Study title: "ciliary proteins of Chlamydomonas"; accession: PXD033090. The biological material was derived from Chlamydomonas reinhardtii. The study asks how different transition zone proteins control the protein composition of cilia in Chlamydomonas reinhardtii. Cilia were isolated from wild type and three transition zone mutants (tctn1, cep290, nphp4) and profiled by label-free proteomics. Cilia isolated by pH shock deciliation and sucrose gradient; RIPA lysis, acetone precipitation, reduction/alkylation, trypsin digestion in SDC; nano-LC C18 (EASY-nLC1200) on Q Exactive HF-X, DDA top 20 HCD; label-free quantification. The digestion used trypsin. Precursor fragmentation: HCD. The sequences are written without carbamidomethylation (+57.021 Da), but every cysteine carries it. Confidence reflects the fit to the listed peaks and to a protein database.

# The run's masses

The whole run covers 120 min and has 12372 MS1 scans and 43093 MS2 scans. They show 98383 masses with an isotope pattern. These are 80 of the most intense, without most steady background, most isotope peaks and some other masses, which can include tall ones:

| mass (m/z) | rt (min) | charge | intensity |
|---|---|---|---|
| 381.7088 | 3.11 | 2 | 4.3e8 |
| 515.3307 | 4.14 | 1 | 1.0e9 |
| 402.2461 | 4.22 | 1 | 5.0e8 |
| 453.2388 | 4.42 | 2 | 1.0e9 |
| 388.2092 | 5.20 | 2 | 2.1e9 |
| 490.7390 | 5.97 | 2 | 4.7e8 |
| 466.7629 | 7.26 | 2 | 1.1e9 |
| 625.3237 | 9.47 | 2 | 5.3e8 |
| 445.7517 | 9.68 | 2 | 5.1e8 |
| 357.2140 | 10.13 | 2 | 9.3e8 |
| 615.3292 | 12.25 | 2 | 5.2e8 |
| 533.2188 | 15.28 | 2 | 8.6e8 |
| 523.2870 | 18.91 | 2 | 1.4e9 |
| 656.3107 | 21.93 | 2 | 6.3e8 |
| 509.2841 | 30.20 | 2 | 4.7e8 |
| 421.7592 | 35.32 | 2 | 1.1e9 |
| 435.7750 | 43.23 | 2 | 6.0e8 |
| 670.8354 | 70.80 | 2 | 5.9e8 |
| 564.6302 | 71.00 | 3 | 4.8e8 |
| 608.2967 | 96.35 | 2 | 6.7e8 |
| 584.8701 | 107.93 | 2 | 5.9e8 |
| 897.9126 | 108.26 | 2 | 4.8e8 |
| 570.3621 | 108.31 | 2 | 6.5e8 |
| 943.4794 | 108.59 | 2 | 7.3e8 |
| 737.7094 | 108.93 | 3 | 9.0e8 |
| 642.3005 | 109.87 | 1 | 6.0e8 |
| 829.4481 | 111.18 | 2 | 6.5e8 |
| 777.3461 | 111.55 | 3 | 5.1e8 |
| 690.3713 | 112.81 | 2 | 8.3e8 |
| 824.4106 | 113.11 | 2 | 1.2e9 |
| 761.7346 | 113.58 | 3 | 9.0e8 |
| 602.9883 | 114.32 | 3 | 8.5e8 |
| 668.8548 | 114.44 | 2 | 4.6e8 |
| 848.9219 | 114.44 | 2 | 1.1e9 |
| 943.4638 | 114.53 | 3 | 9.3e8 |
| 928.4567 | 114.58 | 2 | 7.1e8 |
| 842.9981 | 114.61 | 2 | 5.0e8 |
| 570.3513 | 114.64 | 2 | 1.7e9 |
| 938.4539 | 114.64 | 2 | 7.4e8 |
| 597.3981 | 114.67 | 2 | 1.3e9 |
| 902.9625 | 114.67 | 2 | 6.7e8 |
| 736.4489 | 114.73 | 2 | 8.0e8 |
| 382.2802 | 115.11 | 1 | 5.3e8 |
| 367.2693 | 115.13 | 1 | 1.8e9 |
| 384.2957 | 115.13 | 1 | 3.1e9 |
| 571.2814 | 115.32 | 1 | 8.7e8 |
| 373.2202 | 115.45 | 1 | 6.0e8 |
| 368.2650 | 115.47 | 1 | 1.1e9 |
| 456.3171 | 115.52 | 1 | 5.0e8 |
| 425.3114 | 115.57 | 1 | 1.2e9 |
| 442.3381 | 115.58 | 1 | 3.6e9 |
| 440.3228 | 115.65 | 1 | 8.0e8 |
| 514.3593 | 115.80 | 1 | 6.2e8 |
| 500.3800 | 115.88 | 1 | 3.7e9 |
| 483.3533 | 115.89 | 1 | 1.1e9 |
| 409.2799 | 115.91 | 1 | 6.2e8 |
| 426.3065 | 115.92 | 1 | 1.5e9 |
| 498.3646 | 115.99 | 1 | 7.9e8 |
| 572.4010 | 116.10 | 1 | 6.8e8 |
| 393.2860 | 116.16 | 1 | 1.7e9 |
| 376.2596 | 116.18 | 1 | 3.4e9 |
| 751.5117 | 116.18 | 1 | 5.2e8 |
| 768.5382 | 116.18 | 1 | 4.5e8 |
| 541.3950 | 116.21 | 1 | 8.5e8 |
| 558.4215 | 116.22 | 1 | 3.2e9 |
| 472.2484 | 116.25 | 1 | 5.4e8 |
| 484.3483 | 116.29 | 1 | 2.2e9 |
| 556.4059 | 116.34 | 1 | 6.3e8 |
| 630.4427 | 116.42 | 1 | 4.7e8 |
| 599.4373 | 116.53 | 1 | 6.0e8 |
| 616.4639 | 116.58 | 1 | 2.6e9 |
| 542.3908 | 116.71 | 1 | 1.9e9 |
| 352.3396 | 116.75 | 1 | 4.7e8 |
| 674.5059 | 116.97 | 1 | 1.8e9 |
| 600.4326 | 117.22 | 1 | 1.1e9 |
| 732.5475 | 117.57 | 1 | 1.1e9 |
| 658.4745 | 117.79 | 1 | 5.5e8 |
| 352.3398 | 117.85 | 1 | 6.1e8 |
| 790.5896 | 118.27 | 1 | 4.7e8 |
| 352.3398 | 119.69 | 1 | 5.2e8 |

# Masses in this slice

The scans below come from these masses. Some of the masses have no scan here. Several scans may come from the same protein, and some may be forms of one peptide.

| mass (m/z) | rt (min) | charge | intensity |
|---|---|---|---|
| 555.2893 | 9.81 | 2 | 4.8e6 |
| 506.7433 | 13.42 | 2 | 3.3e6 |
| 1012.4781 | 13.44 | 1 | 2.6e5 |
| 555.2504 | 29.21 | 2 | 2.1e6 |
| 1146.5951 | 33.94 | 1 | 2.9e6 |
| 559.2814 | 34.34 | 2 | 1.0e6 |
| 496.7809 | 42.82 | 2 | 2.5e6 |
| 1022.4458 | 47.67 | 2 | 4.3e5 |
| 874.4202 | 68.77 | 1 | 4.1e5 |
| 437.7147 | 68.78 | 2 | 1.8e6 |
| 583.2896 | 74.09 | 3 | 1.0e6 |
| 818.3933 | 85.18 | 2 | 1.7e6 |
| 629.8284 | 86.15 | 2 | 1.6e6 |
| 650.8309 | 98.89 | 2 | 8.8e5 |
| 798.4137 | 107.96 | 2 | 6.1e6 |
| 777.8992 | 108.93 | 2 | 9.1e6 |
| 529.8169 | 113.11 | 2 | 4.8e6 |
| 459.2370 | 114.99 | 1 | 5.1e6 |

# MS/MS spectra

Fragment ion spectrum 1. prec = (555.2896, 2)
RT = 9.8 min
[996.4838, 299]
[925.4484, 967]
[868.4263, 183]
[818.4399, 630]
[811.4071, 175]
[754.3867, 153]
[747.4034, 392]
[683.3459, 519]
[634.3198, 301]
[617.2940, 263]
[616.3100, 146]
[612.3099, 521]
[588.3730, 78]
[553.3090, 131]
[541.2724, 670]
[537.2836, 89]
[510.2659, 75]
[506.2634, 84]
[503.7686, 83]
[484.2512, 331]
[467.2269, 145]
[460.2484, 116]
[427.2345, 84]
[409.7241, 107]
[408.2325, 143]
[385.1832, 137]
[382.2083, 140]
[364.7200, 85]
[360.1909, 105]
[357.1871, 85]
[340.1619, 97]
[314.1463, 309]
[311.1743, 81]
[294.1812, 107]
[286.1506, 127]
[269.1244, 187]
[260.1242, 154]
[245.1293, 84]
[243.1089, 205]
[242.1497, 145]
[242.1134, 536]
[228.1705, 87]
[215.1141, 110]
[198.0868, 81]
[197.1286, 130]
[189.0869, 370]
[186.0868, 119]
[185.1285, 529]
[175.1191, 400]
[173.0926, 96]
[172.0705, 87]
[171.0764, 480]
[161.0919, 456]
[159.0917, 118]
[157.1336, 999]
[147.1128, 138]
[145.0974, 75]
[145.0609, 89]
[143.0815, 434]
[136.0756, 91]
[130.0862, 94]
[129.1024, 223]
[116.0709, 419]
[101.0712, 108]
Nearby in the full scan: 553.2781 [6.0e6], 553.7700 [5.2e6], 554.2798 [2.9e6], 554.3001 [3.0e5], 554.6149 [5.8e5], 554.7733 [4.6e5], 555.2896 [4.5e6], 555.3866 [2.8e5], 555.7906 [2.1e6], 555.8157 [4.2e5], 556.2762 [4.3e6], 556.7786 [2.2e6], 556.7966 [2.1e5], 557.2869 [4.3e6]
Best hit: LAGGGAAAGPPDR
Probability: 99%
Close rivals: none
Source protein: Uncharacterized protein (CHLRE_09g400300v5, A0A2K3DCV9)
Assigned peaks: y1 at 175.1191 | y4 at 484.2512 | y5 at 541.2724 | y6 at 612.3099 | y7 at 683.3459 | y8 at 754.3867 | y9 at 811.4071 | y10 at 868.4263 | y11 at 925.4484 | y12 at 996.4838 | b2 at 185.1285 | b3 at 242.1497 | b6 at 427.2345 | y4-NH3 at 467.2269 | a2 at 157.1336 | internal AA at 143.0815 | internal GGG at 172.0705 | internal AGG at 186.0868 | internal AGGG at 243.1089

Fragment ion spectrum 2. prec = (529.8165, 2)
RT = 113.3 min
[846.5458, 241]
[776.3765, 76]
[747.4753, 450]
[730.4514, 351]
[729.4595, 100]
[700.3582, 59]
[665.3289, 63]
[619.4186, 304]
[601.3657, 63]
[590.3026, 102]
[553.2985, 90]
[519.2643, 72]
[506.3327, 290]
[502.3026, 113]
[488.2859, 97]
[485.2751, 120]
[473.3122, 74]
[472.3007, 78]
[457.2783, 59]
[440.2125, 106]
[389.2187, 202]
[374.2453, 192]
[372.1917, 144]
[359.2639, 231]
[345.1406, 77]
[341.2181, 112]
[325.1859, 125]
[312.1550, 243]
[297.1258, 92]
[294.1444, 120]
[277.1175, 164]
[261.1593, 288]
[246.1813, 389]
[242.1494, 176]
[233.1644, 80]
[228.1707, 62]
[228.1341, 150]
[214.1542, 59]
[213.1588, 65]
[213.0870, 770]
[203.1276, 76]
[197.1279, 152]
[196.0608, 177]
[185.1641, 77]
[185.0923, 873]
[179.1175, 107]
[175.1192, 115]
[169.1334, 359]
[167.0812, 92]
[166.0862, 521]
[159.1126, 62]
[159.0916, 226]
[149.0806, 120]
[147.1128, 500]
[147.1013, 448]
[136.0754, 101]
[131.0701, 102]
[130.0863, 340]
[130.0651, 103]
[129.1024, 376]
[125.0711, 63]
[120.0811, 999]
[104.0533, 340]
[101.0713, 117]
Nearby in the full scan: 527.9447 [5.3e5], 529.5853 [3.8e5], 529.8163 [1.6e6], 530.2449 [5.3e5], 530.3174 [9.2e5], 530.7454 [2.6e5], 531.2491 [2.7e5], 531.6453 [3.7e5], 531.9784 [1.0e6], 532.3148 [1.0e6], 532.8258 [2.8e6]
Best hit: DPVQLFLVK
Probability: 99%
Close rivals: none
Source protein: Uncharacterized protein (CHLRE_09g400300v5, A0A2K3DCV9)
Assigned peaks: y1 at 147.1128 | y2 at 246.1813 | y3 at 359.2639 | y4 at 506.3327 | y5 at 619.4186 | y6 at 747.4753 | y6^2 at 374.2453 | y7 at 846.5458 | y8^2 at 472.3007 | b2 at 213.0870 | b3 at 312.1550 | b4 at 440.2125 | b5 at 553.2985 | b6 at 700.3582 | y1-H2O at 129.1024 | y1-NH3 at 130.0863 | y2-H2O at 228.1707 | y6-NH3 at 730.4514 | b3-H2O at 294.1444 | a2 at 185.0923 | internal PV-CO at 169.1334 | internal LV-CO at 185.1641 | internal PV at 197.1279 | internal LV at 213.1588 | internal QL-CO at 214.1542 | internal VQ at 228.1341 | internal LF-CO at 233.1644 | internal QL at 242.1494 | internal LF at 261.1593 | internal PVQ at 325.1859 | internal VQL at 341.2181 | internal QLF at 389.2187 | internal LFLV at 473.3122 | internal VQLF at 488.2859 | internal QLFL at 502.3026 | Q immonium at 101.0713 | F immonium at 120.0811

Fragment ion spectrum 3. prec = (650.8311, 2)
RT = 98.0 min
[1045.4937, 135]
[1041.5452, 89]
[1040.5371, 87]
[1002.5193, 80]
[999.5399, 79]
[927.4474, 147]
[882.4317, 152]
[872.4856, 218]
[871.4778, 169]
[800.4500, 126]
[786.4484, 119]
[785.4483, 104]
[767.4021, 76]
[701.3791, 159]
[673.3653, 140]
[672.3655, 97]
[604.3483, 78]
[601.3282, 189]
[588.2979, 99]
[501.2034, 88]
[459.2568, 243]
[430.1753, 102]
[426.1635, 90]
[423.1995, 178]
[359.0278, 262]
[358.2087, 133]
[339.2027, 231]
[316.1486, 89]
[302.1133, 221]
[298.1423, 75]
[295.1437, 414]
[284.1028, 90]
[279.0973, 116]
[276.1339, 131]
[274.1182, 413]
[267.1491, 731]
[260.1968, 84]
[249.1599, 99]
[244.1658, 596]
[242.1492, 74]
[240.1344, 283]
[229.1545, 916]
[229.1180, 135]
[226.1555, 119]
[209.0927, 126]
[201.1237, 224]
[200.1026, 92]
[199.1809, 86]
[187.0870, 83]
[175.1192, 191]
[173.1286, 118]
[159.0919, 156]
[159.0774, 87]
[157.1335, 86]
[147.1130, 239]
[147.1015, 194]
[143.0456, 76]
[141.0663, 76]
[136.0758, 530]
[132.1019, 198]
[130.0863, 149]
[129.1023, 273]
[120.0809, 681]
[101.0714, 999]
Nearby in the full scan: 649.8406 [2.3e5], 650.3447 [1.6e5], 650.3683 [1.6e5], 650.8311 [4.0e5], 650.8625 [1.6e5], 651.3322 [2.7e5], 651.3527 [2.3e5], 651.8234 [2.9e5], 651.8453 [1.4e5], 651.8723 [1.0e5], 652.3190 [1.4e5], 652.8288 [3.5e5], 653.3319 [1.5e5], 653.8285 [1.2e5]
Best hit: DWQAVLESQPK
Probability: 99%
Close rivals: none
Source protein: Uncharacterized protein (CHLRE_09g400300v5, A0A2K3DCV9)
Assigned peaks: y1 at 147.1130 | y2 at 244.1658 | y4 at 459.2568 | y5 at 588.2979 | y6 at 701.3791 | y7 at 800.4500 | y8 at 871.4778 | y9 at 999.5399 | b2 at 302.1133 | b3 at 430.1753 | b4 at 501.2034 | y1-H2O at 129.1023 | y1-NH3 at 130.0863 | y2-H2O at 226.1555 | b2-H2O at 284.1028 | a2 at 274.1182 | Q immonium at 101.0714 | W immonium at 159.0919
Apparently also in the isolation window: GTVYDYFVNPK, charge 2, m/z 651.82; its peaks: b2 at 159.0774 | y3 at 358.2087 | y5 at 604.3483 | y6 at 767.4021 | y7 at 882.4317 | y8 at 1045.4937

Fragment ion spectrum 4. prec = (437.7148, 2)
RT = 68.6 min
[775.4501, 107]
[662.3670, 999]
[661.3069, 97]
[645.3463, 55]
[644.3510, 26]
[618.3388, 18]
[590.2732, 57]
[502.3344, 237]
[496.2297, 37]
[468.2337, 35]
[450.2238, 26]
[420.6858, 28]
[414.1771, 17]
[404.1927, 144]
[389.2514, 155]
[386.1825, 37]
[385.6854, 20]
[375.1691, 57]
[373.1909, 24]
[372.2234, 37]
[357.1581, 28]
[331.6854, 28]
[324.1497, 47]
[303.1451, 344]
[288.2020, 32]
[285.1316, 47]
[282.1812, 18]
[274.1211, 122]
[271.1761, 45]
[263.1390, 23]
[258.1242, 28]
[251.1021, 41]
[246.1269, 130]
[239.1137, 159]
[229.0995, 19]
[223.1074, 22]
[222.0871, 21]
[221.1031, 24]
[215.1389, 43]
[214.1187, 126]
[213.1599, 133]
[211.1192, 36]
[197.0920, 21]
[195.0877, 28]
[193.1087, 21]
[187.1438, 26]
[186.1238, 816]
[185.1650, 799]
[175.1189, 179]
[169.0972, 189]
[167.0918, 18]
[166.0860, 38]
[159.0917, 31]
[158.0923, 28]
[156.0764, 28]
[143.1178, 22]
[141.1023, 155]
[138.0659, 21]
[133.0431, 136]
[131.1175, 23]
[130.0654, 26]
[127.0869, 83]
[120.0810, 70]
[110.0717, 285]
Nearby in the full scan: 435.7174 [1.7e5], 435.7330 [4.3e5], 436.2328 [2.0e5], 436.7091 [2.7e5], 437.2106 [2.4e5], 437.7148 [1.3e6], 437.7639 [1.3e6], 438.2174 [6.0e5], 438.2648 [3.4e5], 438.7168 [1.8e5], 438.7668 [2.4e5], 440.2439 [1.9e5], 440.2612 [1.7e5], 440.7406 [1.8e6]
Best hit: NVAWTHF
Probability: 98%
Close rivals: none
Source protein: Uncharacterized protein (CHLRE_09g400300v5, A0A2K3DCV9)
Assigned peaks: y1 at 166.0860 | y2 at 303.1451 | y3 at 404.1927 | y4 at 590.2732 | y5 at 661.3069 | b2 at 214.1187 | y3-H2O at 386.1825 | b2-NH3 at 197.0920 | a2 at 186.1238 | internal AWTH at 496.2297 | H immonium at 110.0717 | F immonium at 120.0810 | W immonium at 159.0917

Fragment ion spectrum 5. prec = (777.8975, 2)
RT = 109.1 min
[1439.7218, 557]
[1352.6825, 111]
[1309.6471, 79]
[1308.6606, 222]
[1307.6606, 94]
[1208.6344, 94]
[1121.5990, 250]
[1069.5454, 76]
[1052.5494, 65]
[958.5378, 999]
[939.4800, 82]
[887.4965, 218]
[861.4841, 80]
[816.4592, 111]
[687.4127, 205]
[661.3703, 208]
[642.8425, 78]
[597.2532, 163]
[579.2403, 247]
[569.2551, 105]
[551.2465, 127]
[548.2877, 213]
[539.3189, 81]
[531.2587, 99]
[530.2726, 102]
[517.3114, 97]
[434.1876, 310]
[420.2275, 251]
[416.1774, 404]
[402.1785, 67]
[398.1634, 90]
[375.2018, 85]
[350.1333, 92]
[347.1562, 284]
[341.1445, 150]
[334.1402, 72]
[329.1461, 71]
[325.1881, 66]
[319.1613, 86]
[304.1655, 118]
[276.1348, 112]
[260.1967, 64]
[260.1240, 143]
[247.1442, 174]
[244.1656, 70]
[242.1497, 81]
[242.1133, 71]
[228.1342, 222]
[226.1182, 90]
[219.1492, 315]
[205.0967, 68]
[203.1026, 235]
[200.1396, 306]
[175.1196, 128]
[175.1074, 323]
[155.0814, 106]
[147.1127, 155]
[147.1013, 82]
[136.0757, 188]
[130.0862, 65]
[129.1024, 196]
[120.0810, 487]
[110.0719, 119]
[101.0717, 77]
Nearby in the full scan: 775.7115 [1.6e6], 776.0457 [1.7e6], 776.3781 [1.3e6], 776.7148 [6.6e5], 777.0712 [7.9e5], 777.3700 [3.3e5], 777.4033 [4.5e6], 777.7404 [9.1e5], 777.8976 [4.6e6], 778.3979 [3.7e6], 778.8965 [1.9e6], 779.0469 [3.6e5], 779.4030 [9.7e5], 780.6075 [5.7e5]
Best hit: VFGEYAAEGITQLR at M+1
Probability: 90%
Close rivals: none
Source protein: Uncharacterized protein (CHLRE_09g400300v5, A0A2K3DCV9)
Assigned peaks: y1 at 175.1196 | y4 at 517.3114 | y6 at 687.4127 | y7 at 816.4592 | y8 at 887.4965 | y9 at 958.5378 | y10 at 1121.5990 | y12 at 1307.6606 | b2 at 247.1442 | b3 at 304.1655 | a2 at 219.1492 | internal AAEG at 329.1461 | internal FGE at 334.1402 | internal GEY at 350.1333 | Q immonium at 101.0717 | F immonium at 120.0810 | Y immonium at 136.0757 | y12 M+1 at 1308.6606

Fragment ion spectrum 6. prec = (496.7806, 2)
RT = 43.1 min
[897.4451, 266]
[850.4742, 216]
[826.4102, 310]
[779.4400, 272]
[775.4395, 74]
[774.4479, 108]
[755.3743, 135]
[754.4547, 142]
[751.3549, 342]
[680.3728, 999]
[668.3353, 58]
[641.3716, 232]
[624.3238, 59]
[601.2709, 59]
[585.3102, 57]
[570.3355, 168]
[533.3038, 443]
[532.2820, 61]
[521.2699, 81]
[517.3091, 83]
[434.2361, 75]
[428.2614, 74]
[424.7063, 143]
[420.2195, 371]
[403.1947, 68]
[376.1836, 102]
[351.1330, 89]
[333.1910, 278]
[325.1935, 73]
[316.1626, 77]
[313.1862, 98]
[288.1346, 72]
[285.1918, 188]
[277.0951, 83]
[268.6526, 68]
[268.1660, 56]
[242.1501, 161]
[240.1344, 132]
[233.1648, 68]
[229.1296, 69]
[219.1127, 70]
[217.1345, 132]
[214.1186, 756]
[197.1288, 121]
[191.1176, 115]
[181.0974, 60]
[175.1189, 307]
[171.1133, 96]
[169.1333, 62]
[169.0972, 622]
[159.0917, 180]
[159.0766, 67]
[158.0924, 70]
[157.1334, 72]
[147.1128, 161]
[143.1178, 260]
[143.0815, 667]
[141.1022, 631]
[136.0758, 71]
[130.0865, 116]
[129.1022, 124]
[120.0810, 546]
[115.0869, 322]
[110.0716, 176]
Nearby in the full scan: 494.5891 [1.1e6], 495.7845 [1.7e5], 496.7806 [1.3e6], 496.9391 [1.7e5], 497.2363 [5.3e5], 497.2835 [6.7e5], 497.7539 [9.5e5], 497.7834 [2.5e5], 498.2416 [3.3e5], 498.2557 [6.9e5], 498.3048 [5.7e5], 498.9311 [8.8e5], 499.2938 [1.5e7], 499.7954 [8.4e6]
Best hit: AAAVFLSSAR
Probability: 99%
Close rivals: none
Source protein: Uncharacterized protein (CHLRE_09g400300v5, A0A2K3DCV9)
Assigned peaks: y1 at 175.1189 | y3 at 333.1910 | y4 at 420.2195 | y5 at 533.3038 | y6 at 680.3728 | y7 at 779.4400 | y8 at 850.4742 | b2 at 143.0815 | b3 at 214.1186 | b4 at 313.1862 | y1-NH3 at 158.0924 | y2-NH3 at 229.1296 | y3-NH3 at 316.1626 | y4-NH3 at 403.1947 | a2 at 115.0869 | a4 at 285.1918 | internal AV-CO at 143.1178 | internal SA at 159.0766 | internal AV at 171.1133 | internal AAV at 242.1501 | F immonium at 120.0810

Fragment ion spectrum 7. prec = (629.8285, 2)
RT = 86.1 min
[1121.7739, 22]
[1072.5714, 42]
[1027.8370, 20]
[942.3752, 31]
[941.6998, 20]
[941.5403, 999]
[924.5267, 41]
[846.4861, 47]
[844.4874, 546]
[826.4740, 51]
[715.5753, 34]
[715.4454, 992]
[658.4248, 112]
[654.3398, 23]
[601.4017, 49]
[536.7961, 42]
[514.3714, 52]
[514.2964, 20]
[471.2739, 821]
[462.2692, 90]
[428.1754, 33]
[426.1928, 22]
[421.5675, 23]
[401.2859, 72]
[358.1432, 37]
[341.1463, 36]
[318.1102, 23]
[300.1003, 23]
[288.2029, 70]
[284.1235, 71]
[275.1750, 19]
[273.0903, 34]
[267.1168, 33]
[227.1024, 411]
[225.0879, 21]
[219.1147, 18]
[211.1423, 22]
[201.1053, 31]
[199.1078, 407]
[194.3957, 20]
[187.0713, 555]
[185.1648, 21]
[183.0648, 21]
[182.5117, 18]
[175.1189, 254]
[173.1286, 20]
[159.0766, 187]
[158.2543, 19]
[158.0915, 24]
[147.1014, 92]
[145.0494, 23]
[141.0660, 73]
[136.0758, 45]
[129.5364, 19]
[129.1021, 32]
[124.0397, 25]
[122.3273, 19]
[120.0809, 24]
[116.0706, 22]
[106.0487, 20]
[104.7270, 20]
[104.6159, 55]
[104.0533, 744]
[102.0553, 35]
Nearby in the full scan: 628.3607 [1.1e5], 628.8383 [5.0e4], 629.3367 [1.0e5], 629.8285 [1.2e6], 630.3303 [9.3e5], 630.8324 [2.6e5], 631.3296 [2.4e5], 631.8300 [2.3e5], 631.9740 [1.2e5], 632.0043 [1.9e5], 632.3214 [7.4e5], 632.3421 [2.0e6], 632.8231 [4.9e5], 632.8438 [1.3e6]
Best hit: GEMPEGGSILLR
Probability: 99%
Close rivals: none
Source protein: Uncharacterized protein (CHLRE_09g400300v5, A0A2K3DCV9)
Assigned peaks: y1 at 175.1189 | y2 at 288.2029 | y3 at 401.2859 | y4 at 514.3714 | y5 at 601.4017 | y6 at 658.4248 | y7 at 715.4454 | y8 at 844.4874 | y9 at 941.5403 | y9^2 at 471.2739 | y10 at 1072.5714 | y10^2 at 536.7961 | b2 at 187.0713 | b3 at 318.1102 | y1-NH3 at 158.0915 | y8-H2O at 826.4740 | y9-H2O^2 at 462.2692 | b3-H2O at 300.1003 | a2 at 159.0766 | internal PE-CO at 199.1078 | internal PE at 227.1024 | internal PEG at 284.1235 | internal PEGG at 341.1463 | internal EMP at 358.1432 | internal PEGGS at 428.1754 | E immonium at 102.0553 | M immonium at 104.0533

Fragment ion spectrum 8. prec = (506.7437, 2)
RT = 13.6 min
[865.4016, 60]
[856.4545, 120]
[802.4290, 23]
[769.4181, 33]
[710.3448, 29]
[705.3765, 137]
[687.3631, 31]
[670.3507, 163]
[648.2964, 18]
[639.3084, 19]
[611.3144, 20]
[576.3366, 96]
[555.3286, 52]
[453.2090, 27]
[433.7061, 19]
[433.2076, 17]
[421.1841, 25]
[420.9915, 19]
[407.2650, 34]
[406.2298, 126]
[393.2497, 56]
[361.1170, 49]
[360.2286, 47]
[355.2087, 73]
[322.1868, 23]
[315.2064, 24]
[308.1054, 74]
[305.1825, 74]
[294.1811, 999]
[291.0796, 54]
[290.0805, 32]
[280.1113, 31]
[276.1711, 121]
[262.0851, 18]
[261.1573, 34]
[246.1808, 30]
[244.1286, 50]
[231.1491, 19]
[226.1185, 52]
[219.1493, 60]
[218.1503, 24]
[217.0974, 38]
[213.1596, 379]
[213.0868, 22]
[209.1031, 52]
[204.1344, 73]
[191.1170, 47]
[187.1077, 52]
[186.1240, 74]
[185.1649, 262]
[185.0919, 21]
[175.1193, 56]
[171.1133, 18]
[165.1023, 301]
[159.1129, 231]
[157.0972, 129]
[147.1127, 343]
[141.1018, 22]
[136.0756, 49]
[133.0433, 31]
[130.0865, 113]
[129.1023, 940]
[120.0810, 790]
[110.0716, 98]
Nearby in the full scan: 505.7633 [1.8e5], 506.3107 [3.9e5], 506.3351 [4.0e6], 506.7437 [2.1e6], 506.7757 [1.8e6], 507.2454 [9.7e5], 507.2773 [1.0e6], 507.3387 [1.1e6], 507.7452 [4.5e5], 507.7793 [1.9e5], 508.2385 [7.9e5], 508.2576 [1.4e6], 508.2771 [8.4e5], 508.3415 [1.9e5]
Best hit: FCEAVTTGK
Probability: 99%
Close rivals: none
Source protein: Uncharacterized protein (CHLRE_09g400300v5, A0A2K3DCV9)
Assigned peaks: y1 at 147.1127 | y2 at 204.1344 | y3 at 305.1825 | y4 at 406.2298 | y6 at 576.3366 | y7 at 705.3765 | y8 at 865.4016 | y8^2 at 433.2076 | b2 at 308.1054 | y1-H2O at 129.1023 | y1-NH3 at 130.0865 | y2-H2O at 186.1240 | y2-NH3 at 187.1077 | y7-H2O at 687.3631 | a2 at 280.1113 | internal CEA at 361.1170 | F immonium at 120.0810 | C(cam) immonium at 133.0433 | y8^2 M+1 at 433.7061

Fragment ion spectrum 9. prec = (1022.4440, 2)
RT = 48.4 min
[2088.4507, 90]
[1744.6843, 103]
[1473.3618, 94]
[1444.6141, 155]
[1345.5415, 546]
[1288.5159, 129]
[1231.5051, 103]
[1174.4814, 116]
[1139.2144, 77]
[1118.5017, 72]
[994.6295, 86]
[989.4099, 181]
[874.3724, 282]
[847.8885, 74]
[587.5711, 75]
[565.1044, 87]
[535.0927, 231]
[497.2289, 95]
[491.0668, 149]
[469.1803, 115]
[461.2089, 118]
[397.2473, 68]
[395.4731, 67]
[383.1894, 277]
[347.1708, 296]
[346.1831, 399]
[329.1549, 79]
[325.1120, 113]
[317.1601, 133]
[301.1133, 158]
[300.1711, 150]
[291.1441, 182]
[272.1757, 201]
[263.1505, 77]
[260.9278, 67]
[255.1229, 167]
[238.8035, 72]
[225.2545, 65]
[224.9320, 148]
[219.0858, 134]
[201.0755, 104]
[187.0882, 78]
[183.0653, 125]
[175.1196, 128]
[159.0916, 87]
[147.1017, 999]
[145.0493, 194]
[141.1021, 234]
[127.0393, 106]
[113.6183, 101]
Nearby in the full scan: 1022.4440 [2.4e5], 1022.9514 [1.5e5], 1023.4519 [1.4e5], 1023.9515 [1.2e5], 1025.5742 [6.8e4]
Best hit: LWGGADVGGGGGADGGGGGGADGGGR
Probability: 90%
Close rivals: none
Source protein: Uncharacterized protein (CHLRE_09g400300v5, A0A2K3DCV9)
Assigned peaks: y1 at 175.1196 | y4 at 346.1831 | y5 at 461.2089 | y12 at 874.3724 | y13 at 989.4099 | y16 at 1174.4814 | y17 at 1231.5051 | y18 at 1288.5159 | y19 at 1345.5415 | y20 at 1444.6141 | b2 at 300.1711 | y4-NH3 at 329.1549 | a2 at 272.1757 | internal GGAD at 301.1133 | W immonium at 159.0916

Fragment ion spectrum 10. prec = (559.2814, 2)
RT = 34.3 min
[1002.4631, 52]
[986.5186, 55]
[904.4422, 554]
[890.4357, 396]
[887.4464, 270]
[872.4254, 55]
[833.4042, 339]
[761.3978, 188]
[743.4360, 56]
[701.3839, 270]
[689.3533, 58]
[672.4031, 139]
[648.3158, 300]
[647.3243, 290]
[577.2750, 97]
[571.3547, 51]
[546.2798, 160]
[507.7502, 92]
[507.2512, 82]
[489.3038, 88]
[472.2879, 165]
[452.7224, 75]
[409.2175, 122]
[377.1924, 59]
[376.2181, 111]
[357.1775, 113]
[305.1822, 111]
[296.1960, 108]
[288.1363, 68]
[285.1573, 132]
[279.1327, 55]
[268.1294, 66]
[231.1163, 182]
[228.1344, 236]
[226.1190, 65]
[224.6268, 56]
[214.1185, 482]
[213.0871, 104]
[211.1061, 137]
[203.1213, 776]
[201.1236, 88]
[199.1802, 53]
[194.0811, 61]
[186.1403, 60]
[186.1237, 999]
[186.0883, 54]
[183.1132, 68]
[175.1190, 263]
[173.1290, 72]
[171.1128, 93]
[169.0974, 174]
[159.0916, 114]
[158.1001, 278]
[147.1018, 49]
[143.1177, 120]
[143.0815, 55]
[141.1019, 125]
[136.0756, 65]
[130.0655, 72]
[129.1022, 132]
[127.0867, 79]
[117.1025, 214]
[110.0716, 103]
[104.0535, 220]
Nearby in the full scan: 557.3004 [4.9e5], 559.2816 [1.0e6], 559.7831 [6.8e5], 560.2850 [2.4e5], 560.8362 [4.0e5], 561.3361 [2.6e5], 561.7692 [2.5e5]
Compared with scan 4, the neutral mass is about 243.13 Da heavier. The peaks in common include scan 4's b2. Shifted by that mass: scan 4's y1 to 409.2175 (y3 here), y2 to 546.2798 (y4 here), y3 to 647.3243 (y5 here), y4 to 833.4042 (y6 here), y5 to 904.4422 (y7 here).
Best hit: NVAWTHFSR
Probability: 90%
Close rivals: none
Source protein: Uncharacterized protein (CHLRE_09g400300v5, A0A2K3DCV9)
Assigned peaks: y1 at 175.1190 | y3 at 409.2175 | y4 at 546.2798 | y5 at 647.3243 | y6 at 833.4042 | y7 at 904.4422 | y7^2 at 452.7224 | b2 at 214.1185 | b3 at 285.1573 | b3-NH3 at 268.1294 | a2 at 186.1237 | H immonium at 110.0716 | W immonium at 159.0916
Apparently also in the isolation window: MVGEPDIAGTK, charge 2, m/z 559.28; its peaks: b2 at 231.1163 | b3 at 288.1363 | y3 at 305.1822 | y4 at 376.2181 | y5 at 489.3038 | y7 at 701.3839 | y9 at 887.4464 | y10 at 986.5186

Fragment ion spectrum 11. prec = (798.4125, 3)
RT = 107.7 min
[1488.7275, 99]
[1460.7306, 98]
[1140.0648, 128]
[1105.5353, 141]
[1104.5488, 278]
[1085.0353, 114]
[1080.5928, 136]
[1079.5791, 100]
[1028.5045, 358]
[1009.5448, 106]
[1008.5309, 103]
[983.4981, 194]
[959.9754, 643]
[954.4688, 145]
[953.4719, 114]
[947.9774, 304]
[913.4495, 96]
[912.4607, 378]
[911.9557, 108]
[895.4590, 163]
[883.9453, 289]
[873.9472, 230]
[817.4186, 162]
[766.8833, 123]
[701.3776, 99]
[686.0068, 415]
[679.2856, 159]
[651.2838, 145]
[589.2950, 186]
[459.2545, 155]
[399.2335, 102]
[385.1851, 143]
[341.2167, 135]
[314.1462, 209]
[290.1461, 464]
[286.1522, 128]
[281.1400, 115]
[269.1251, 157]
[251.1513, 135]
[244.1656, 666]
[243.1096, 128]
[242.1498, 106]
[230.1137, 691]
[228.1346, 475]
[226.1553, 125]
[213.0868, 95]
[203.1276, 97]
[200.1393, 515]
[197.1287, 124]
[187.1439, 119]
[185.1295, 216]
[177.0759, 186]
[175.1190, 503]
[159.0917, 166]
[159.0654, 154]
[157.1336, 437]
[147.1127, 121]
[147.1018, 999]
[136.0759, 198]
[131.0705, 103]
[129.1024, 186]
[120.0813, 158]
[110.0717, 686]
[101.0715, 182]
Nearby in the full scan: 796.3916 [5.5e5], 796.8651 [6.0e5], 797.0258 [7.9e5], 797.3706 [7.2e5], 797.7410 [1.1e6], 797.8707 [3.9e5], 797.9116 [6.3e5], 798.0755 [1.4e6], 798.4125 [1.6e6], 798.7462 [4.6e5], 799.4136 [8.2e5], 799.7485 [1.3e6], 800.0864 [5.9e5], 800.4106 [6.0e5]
Best hit: LAGGGAAAGPPDRDWQ[+0.9840]AVLESQPK at M+1
Probability: 80%
Close rivals: LAGGGAAAGPPDRDWQAVLESQPK at M+2 [5%]
Source protein: Uncharacterized protein (CHLRE_09g400300v5, A0A2K3DCV9)
Assigned peaks for the leading candidate: y1 at 147.1127 | y2 at 244.1656 | y4 at 459.2545 | y6 at 701.3776 | y15^2 at 883.9453 | y16^2 at 912.4607 | y17^2 at 947.9774 | y18^2 at 983.4981 | y22^2 at 1104.5488 | y23^2 at 1140.0648 | b2 at 185.1295 | b3 at 242.1498 | y1-H2O at 129.1024 | y2-H2O at 226.1553 | a2 at 157.1336 | internal AGGG at 243.1096 | Q immonium at 101.0715 | W immonium at 159.0917

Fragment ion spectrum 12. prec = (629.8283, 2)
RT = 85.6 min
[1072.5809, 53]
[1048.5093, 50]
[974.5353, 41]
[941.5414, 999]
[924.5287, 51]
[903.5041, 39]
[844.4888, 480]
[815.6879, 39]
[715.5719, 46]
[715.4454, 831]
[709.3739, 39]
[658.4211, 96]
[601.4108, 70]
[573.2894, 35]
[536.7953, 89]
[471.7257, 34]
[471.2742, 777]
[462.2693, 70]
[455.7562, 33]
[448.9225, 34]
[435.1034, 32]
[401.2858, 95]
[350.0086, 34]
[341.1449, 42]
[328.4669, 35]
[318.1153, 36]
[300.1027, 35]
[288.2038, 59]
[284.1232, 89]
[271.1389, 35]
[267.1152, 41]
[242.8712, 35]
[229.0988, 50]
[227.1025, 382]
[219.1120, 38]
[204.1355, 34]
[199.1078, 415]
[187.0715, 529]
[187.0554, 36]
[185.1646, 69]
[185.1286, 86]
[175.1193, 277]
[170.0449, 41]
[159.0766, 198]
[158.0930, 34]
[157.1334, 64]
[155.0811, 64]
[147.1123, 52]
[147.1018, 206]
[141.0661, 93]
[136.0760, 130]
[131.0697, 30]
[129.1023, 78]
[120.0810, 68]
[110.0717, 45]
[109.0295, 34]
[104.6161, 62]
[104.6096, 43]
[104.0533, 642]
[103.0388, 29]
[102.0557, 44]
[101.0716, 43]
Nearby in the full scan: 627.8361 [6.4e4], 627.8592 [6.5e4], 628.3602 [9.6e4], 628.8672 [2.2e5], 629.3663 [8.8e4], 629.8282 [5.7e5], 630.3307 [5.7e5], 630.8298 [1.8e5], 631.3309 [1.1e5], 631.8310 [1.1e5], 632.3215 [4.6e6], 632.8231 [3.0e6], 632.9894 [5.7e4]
The same precursor as scan 7. Recurring here: scan 7's y3, y6, y7, y8, y9, y9^2, y10 and y10^2.
Best hit: GEMPEGGSILLR
Probability: 99%
Close rivals: none
Source protein: Uncharacterized protein (CHLRE_09g400300v5, A0A2K3DCV9)
Assigned peaks: y1 at 175.1193 | y2 at 288.2038 | y3 at 401.2858 | y6 at 658.4211 | y7 at 715.4454 | y8 at 844.4888 | y9 at 941.5414 | y9^2 at 471.2742 | y10 at 1072.5809 | y10^2 at 536.7953 | b2 at 187.0715 | b3 at 318.1153 | y1-NH3 at 158.0930 | y9-H2O^2 at 462.2693 | b3-H2O at 300.1027 | a2 at 159.0766 | internal PE-CO at 199.1078 | internal PE at 227.1025 | internal MP at 229.0988 | internal PEG at 284.1232 | internal PEGG at 341.1449 | E immonium at 102.0557 | M immonium at 104.0533

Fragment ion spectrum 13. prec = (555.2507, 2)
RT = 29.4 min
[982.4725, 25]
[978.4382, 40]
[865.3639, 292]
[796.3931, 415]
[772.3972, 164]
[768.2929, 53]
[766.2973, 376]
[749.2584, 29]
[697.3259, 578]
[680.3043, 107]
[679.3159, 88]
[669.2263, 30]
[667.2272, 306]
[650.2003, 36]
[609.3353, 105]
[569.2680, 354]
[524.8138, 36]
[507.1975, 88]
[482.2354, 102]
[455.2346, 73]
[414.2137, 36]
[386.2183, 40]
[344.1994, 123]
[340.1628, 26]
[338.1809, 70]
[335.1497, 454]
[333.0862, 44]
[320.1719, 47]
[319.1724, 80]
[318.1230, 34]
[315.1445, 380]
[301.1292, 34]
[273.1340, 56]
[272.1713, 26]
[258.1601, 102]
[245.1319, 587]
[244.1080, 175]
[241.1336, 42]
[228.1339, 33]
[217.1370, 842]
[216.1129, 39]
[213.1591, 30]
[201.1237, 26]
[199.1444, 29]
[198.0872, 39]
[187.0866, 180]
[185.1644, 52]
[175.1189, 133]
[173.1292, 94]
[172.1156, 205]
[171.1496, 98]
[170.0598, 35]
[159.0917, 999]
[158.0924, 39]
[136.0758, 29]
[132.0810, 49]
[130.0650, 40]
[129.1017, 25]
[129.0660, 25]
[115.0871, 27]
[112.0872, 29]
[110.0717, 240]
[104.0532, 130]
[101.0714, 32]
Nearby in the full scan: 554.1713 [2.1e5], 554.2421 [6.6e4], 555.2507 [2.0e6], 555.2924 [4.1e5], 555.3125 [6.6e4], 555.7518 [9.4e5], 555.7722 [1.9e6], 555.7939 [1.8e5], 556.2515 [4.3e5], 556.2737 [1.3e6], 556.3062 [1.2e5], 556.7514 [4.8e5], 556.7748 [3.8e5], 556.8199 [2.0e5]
Best hit: MLVVCGDCR
Probability: 99%
Close rivals: none
Source protein: Uncharacterized protein (CHLRE_09g400300v5, A0A2K3DCV9)
Assigned peaks: y1 at 175.1189 | y2 at 335.1497 | y4 at 507.1975 | y5 at 667.2272 | y6 at 766.2973 | y7 at 865.3639 | b2 at 245.1319 | b3 at 344.1994 | y1-NH3 at 158.0924 | y2-NH3 at 318.1230 | y5-NH3 at 650.2003 | a2 at 217.1370 | internal CGD at 333.0862 | M immonium at 104.0532 | R-NH3 immonium at 112.0872
Apparently also in the isolation window: AGWVQSYGSR, charge 2, m/z 555.77; its peaks: b2 at 129.0660 | b3 at 315.1445 | y3 at 319.1724 | b4 at 414.2137 | y4 at 482.2354 | y5 at 569.2680 | y6 at 697.3259 | y7 at 796.3931 | y8 at 982.4725

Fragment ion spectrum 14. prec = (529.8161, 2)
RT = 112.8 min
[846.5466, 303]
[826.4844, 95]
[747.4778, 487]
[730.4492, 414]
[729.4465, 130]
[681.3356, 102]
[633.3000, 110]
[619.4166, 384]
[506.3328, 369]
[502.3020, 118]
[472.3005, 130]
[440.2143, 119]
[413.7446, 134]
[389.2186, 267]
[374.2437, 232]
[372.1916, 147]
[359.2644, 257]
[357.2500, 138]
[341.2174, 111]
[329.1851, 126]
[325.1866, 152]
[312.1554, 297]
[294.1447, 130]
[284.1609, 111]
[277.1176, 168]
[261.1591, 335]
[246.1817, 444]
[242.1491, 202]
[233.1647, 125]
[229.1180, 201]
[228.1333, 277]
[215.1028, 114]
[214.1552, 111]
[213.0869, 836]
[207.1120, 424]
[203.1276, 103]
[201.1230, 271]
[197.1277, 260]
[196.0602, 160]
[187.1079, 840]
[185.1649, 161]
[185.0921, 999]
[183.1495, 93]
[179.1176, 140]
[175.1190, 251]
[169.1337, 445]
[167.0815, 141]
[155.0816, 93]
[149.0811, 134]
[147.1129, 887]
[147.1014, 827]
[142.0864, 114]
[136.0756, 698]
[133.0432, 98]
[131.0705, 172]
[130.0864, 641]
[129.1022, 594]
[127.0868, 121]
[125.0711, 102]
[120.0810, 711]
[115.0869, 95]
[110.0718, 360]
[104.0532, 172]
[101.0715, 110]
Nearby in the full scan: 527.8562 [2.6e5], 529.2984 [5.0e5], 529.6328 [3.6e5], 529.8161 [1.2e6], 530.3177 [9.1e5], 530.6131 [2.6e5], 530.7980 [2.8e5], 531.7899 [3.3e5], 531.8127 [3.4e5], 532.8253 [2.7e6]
Same precursor as scan 2. The peaks in common include that scan's y2, y3, y4, y5, y6, y6^2, y7 and y8^2.
Best hit: DPVQLFLVK
Probability: 99%
Close rivals: none
Source protein: Uncharacterized protein (CHLRE_09g400300v5, A0A2K3DCV9)
Assigned peaks: y1 at 147.1129 | y2 at 246.1817 | y3 at 359.2644 | y4 at 506.3328 | y5 at 619.4166 | y6 at 747.4778 | y6^2 at 374.2437 | y7 at 846.5466 | y8^2 at 472.3005 | b2 at 213.0869 | b3 at 312.1554 | b4 at 440.2143 | y1-H2O at 129.1022 | y1-NH3 at 130.0864 | y6-NH3 at 730.4492 | b3-H2O at 294.1447 | a2 at 185.0921 | a3 at 284.1609 | internal PV-CO at 169.1337 | internal PV at 197.1277 | internal QL-CO at 214.1552 | internal VQ at 228.1333 | internal LF-CO at 233.1647 | internal QL at 242.1491 | internal LF at 261.1591 | internal PVQ at 325.1866 | internal VQL at 341.2174 | internal QLF at 389.2186 | internal QLFL at 502.3020 | Q immonium at 101.0715 | F immonium at 120.0810

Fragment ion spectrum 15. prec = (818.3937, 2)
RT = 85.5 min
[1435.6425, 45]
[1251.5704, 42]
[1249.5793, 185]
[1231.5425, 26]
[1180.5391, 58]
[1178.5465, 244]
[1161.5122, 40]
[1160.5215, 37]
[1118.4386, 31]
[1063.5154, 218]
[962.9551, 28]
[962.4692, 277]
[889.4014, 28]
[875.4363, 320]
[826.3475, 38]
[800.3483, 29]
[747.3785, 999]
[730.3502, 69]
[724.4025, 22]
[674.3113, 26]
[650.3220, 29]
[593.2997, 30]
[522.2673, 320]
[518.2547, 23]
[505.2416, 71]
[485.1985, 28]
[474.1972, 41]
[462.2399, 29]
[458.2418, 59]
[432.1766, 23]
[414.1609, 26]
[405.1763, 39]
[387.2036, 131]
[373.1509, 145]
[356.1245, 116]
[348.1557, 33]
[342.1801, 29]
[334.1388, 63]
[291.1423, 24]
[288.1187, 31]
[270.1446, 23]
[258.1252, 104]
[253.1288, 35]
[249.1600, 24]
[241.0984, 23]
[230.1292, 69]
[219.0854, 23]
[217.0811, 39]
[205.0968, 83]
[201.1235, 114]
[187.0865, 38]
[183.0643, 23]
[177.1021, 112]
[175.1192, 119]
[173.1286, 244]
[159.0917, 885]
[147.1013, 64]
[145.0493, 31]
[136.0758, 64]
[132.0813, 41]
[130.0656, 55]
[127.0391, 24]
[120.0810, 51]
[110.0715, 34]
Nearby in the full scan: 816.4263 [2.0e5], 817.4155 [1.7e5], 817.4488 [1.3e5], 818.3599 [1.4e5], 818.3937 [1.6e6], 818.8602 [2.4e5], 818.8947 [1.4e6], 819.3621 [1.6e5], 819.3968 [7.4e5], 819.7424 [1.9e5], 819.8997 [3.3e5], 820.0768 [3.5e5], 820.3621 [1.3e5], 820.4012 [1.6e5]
Best hit: SIWADTSGAPGAPSYR
Probability: 99%
Close rivals: none
Source protein: Uncharacterized protein (CHLRE_09g400300v5, A0A2K3DCV9)
Assigned peaks: y1 at 175.1192 | y4 at 522.2673 | y5 at 593.2997 | y6 at 650.3220 | y7 at 747.3785 | y9 at 875.4363 | y10 at 962.4692 | y11 at 1063.5154 | y12 at 1178.5465 | y13 at 1249.5793 | y14 at 1435.6425 | b2 at 201.1235 | b3 at 387.2036 | b4 at 458.2418 | b6 at 674.3113 | b9 at 889.4014 | y4-NH3 at 505.2416 | y7-NH3 at 730.3502 | y12-H2O at 1160.5215 | y12-NH3 at 1161.5122 | b8-H2O at 800.3483 | a2 at 173.1286 | internal DT at 217.0811 | internal WA-CO at 230.1292 | internal WA at 258.1252 | internal ADT at 288.1187 | internal PSY at 348.1557 | internal WAD at 373.1509 | internal WADT at 474.1972 | Y immonium at 136.0758 | W immonium at 159.0917

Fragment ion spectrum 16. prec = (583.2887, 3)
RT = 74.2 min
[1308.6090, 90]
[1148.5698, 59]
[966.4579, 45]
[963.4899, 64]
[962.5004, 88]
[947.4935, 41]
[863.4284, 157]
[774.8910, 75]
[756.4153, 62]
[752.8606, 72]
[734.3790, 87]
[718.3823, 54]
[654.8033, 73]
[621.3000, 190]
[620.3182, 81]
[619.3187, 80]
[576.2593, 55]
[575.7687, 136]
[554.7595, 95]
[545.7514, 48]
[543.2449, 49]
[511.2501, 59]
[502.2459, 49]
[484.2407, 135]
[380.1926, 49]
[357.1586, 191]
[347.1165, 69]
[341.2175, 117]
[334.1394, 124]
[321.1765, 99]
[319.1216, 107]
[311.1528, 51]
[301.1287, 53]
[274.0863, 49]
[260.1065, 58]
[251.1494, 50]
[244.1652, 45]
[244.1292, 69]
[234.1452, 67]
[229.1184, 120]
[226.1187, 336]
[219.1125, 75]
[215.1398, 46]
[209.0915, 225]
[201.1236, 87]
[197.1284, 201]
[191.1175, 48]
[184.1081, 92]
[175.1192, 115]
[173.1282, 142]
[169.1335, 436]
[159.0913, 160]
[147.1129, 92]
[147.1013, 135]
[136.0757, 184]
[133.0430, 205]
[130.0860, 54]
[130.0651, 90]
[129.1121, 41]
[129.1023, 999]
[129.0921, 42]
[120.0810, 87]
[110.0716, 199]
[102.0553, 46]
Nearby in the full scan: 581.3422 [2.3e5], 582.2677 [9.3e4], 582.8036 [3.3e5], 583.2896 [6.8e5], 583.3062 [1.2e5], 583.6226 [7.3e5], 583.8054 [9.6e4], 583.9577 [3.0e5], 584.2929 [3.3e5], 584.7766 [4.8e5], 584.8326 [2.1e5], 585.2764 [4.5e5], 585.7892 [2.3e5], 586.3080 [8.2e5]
Best hit: DKPVCWVELHYSSK
Probability: 99%
Close rivals: none
Source protein: Uncharacterized protein (CHLRE_09g400300v5, A0A2K3DCV9)
Assigned peaks: y1 at 147.1129 | y2 at 234.1452 | y3 at 321.1765 | y4 at 484.2407 | y5 at 621.3000 | y5^2 at 311.1528 | y6 at 734.3790 | y7 at 863.4284 | y8 at 962.5004 | y9 at 1148.5698 | y10 at 1308.6090 | y10^2 at 654.8033 | y12^2 at 752.8606 | y12^3 at 502.2459 | b2 at 244.1292 | y1-H2O at 129.1023 | y1-NH3 at 130.0860 | b2-H2O at 226.1187 | internal PVC at 357.1586 | internal ELH at 380.1926 | E immonium at 102.0553 | H immonium at 110.0716 | C(cam) immonium at 133.0430 | Y immonium at 136.0757 | W immonium at 159.0913

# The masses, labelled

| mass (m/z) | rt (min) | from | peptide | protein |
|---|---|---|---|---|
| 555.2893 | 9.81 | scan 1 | LAGGGAAAGPPDR | Uncharacterized protein (A0A2K3DCV9) |
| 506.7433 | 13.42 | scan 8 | FCEAVTTGK | Uncharacterized protein (A0A2K3DCV9) |
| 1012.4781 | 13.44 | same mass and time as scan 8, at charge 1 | FCEAVTTGK | Uncharacterized protein (A0A2K3DCV9) |
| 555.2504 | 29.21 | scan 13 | MLVVCGDCR | Uncharacterized protein (A0A2K3DCV9) |
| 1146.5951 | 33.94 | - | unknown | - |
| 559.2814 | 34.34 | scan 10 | NVAWTHFSR | Uncharacterized protein (A0A2K3DCV9) |
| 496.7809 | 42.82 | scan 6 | AAAVFLSSAR | Uncharacterized protein (A0A2K3DCV9) |
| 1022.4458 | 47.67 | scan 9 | LWGGADVGGGGGADGGGGGGADGGGR | Uncharacterized protein (A0A2K3DCV9) |
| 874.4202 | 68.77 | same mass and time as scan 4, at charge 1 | NVAWTHF | Uncharacterized protein (A0A2K3DCV9) |
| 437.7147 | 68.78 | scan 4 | NVAWTHF | Uncharacterized protein (A0A2K3DCV9) |
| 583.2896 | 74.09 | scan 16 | DKPVCWVELHYSSK | Uncharacterized protein (A0A2K3DCV9) |
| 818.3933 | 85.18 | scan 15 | SIWADTSGAPGAPSYR | Uncharacterized protein (A0A2K3DCV9) |
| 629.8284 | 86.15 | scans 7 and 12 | GEMPEGGSILLR | Uncharacterized protein (A0A2K3DCV9) |
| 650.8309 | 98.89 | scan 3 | DWQAVLESQPK | Uncharacterized protein (A0A2K3DCV9) |
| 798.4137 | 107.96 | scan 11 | LAGGGAAAGPPDRDWQ[+0.9840]AVLESQPK at M+1 (uncertain) | Uncharacterized protein (A0A2K3DCV9) |
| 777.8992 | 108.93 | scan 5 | VFGEYAAEGITQLR at M+1 | Uncharacterized protein (A0A2K3DCV9) |
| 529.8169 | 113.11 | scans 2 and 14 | DPVQLFLVK | Uncharacterized protein (A0A2K3DCV9) |
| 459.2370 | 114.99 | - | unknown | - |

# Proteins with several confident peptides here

- Scans 1, 2, 3, 4, 5, 6, 7, 8, 9, 10, 11, 12, 13, 14, 15 and 16: 14 peptides of Uncharacterized protein (CHLRE_09g400300v5, A0A2K3DCV9). These scans cover residues 212-221, 224-246, 251-262, 295-318, 333-341, 491-515, 522-535 and 543-577 of its 644 residues.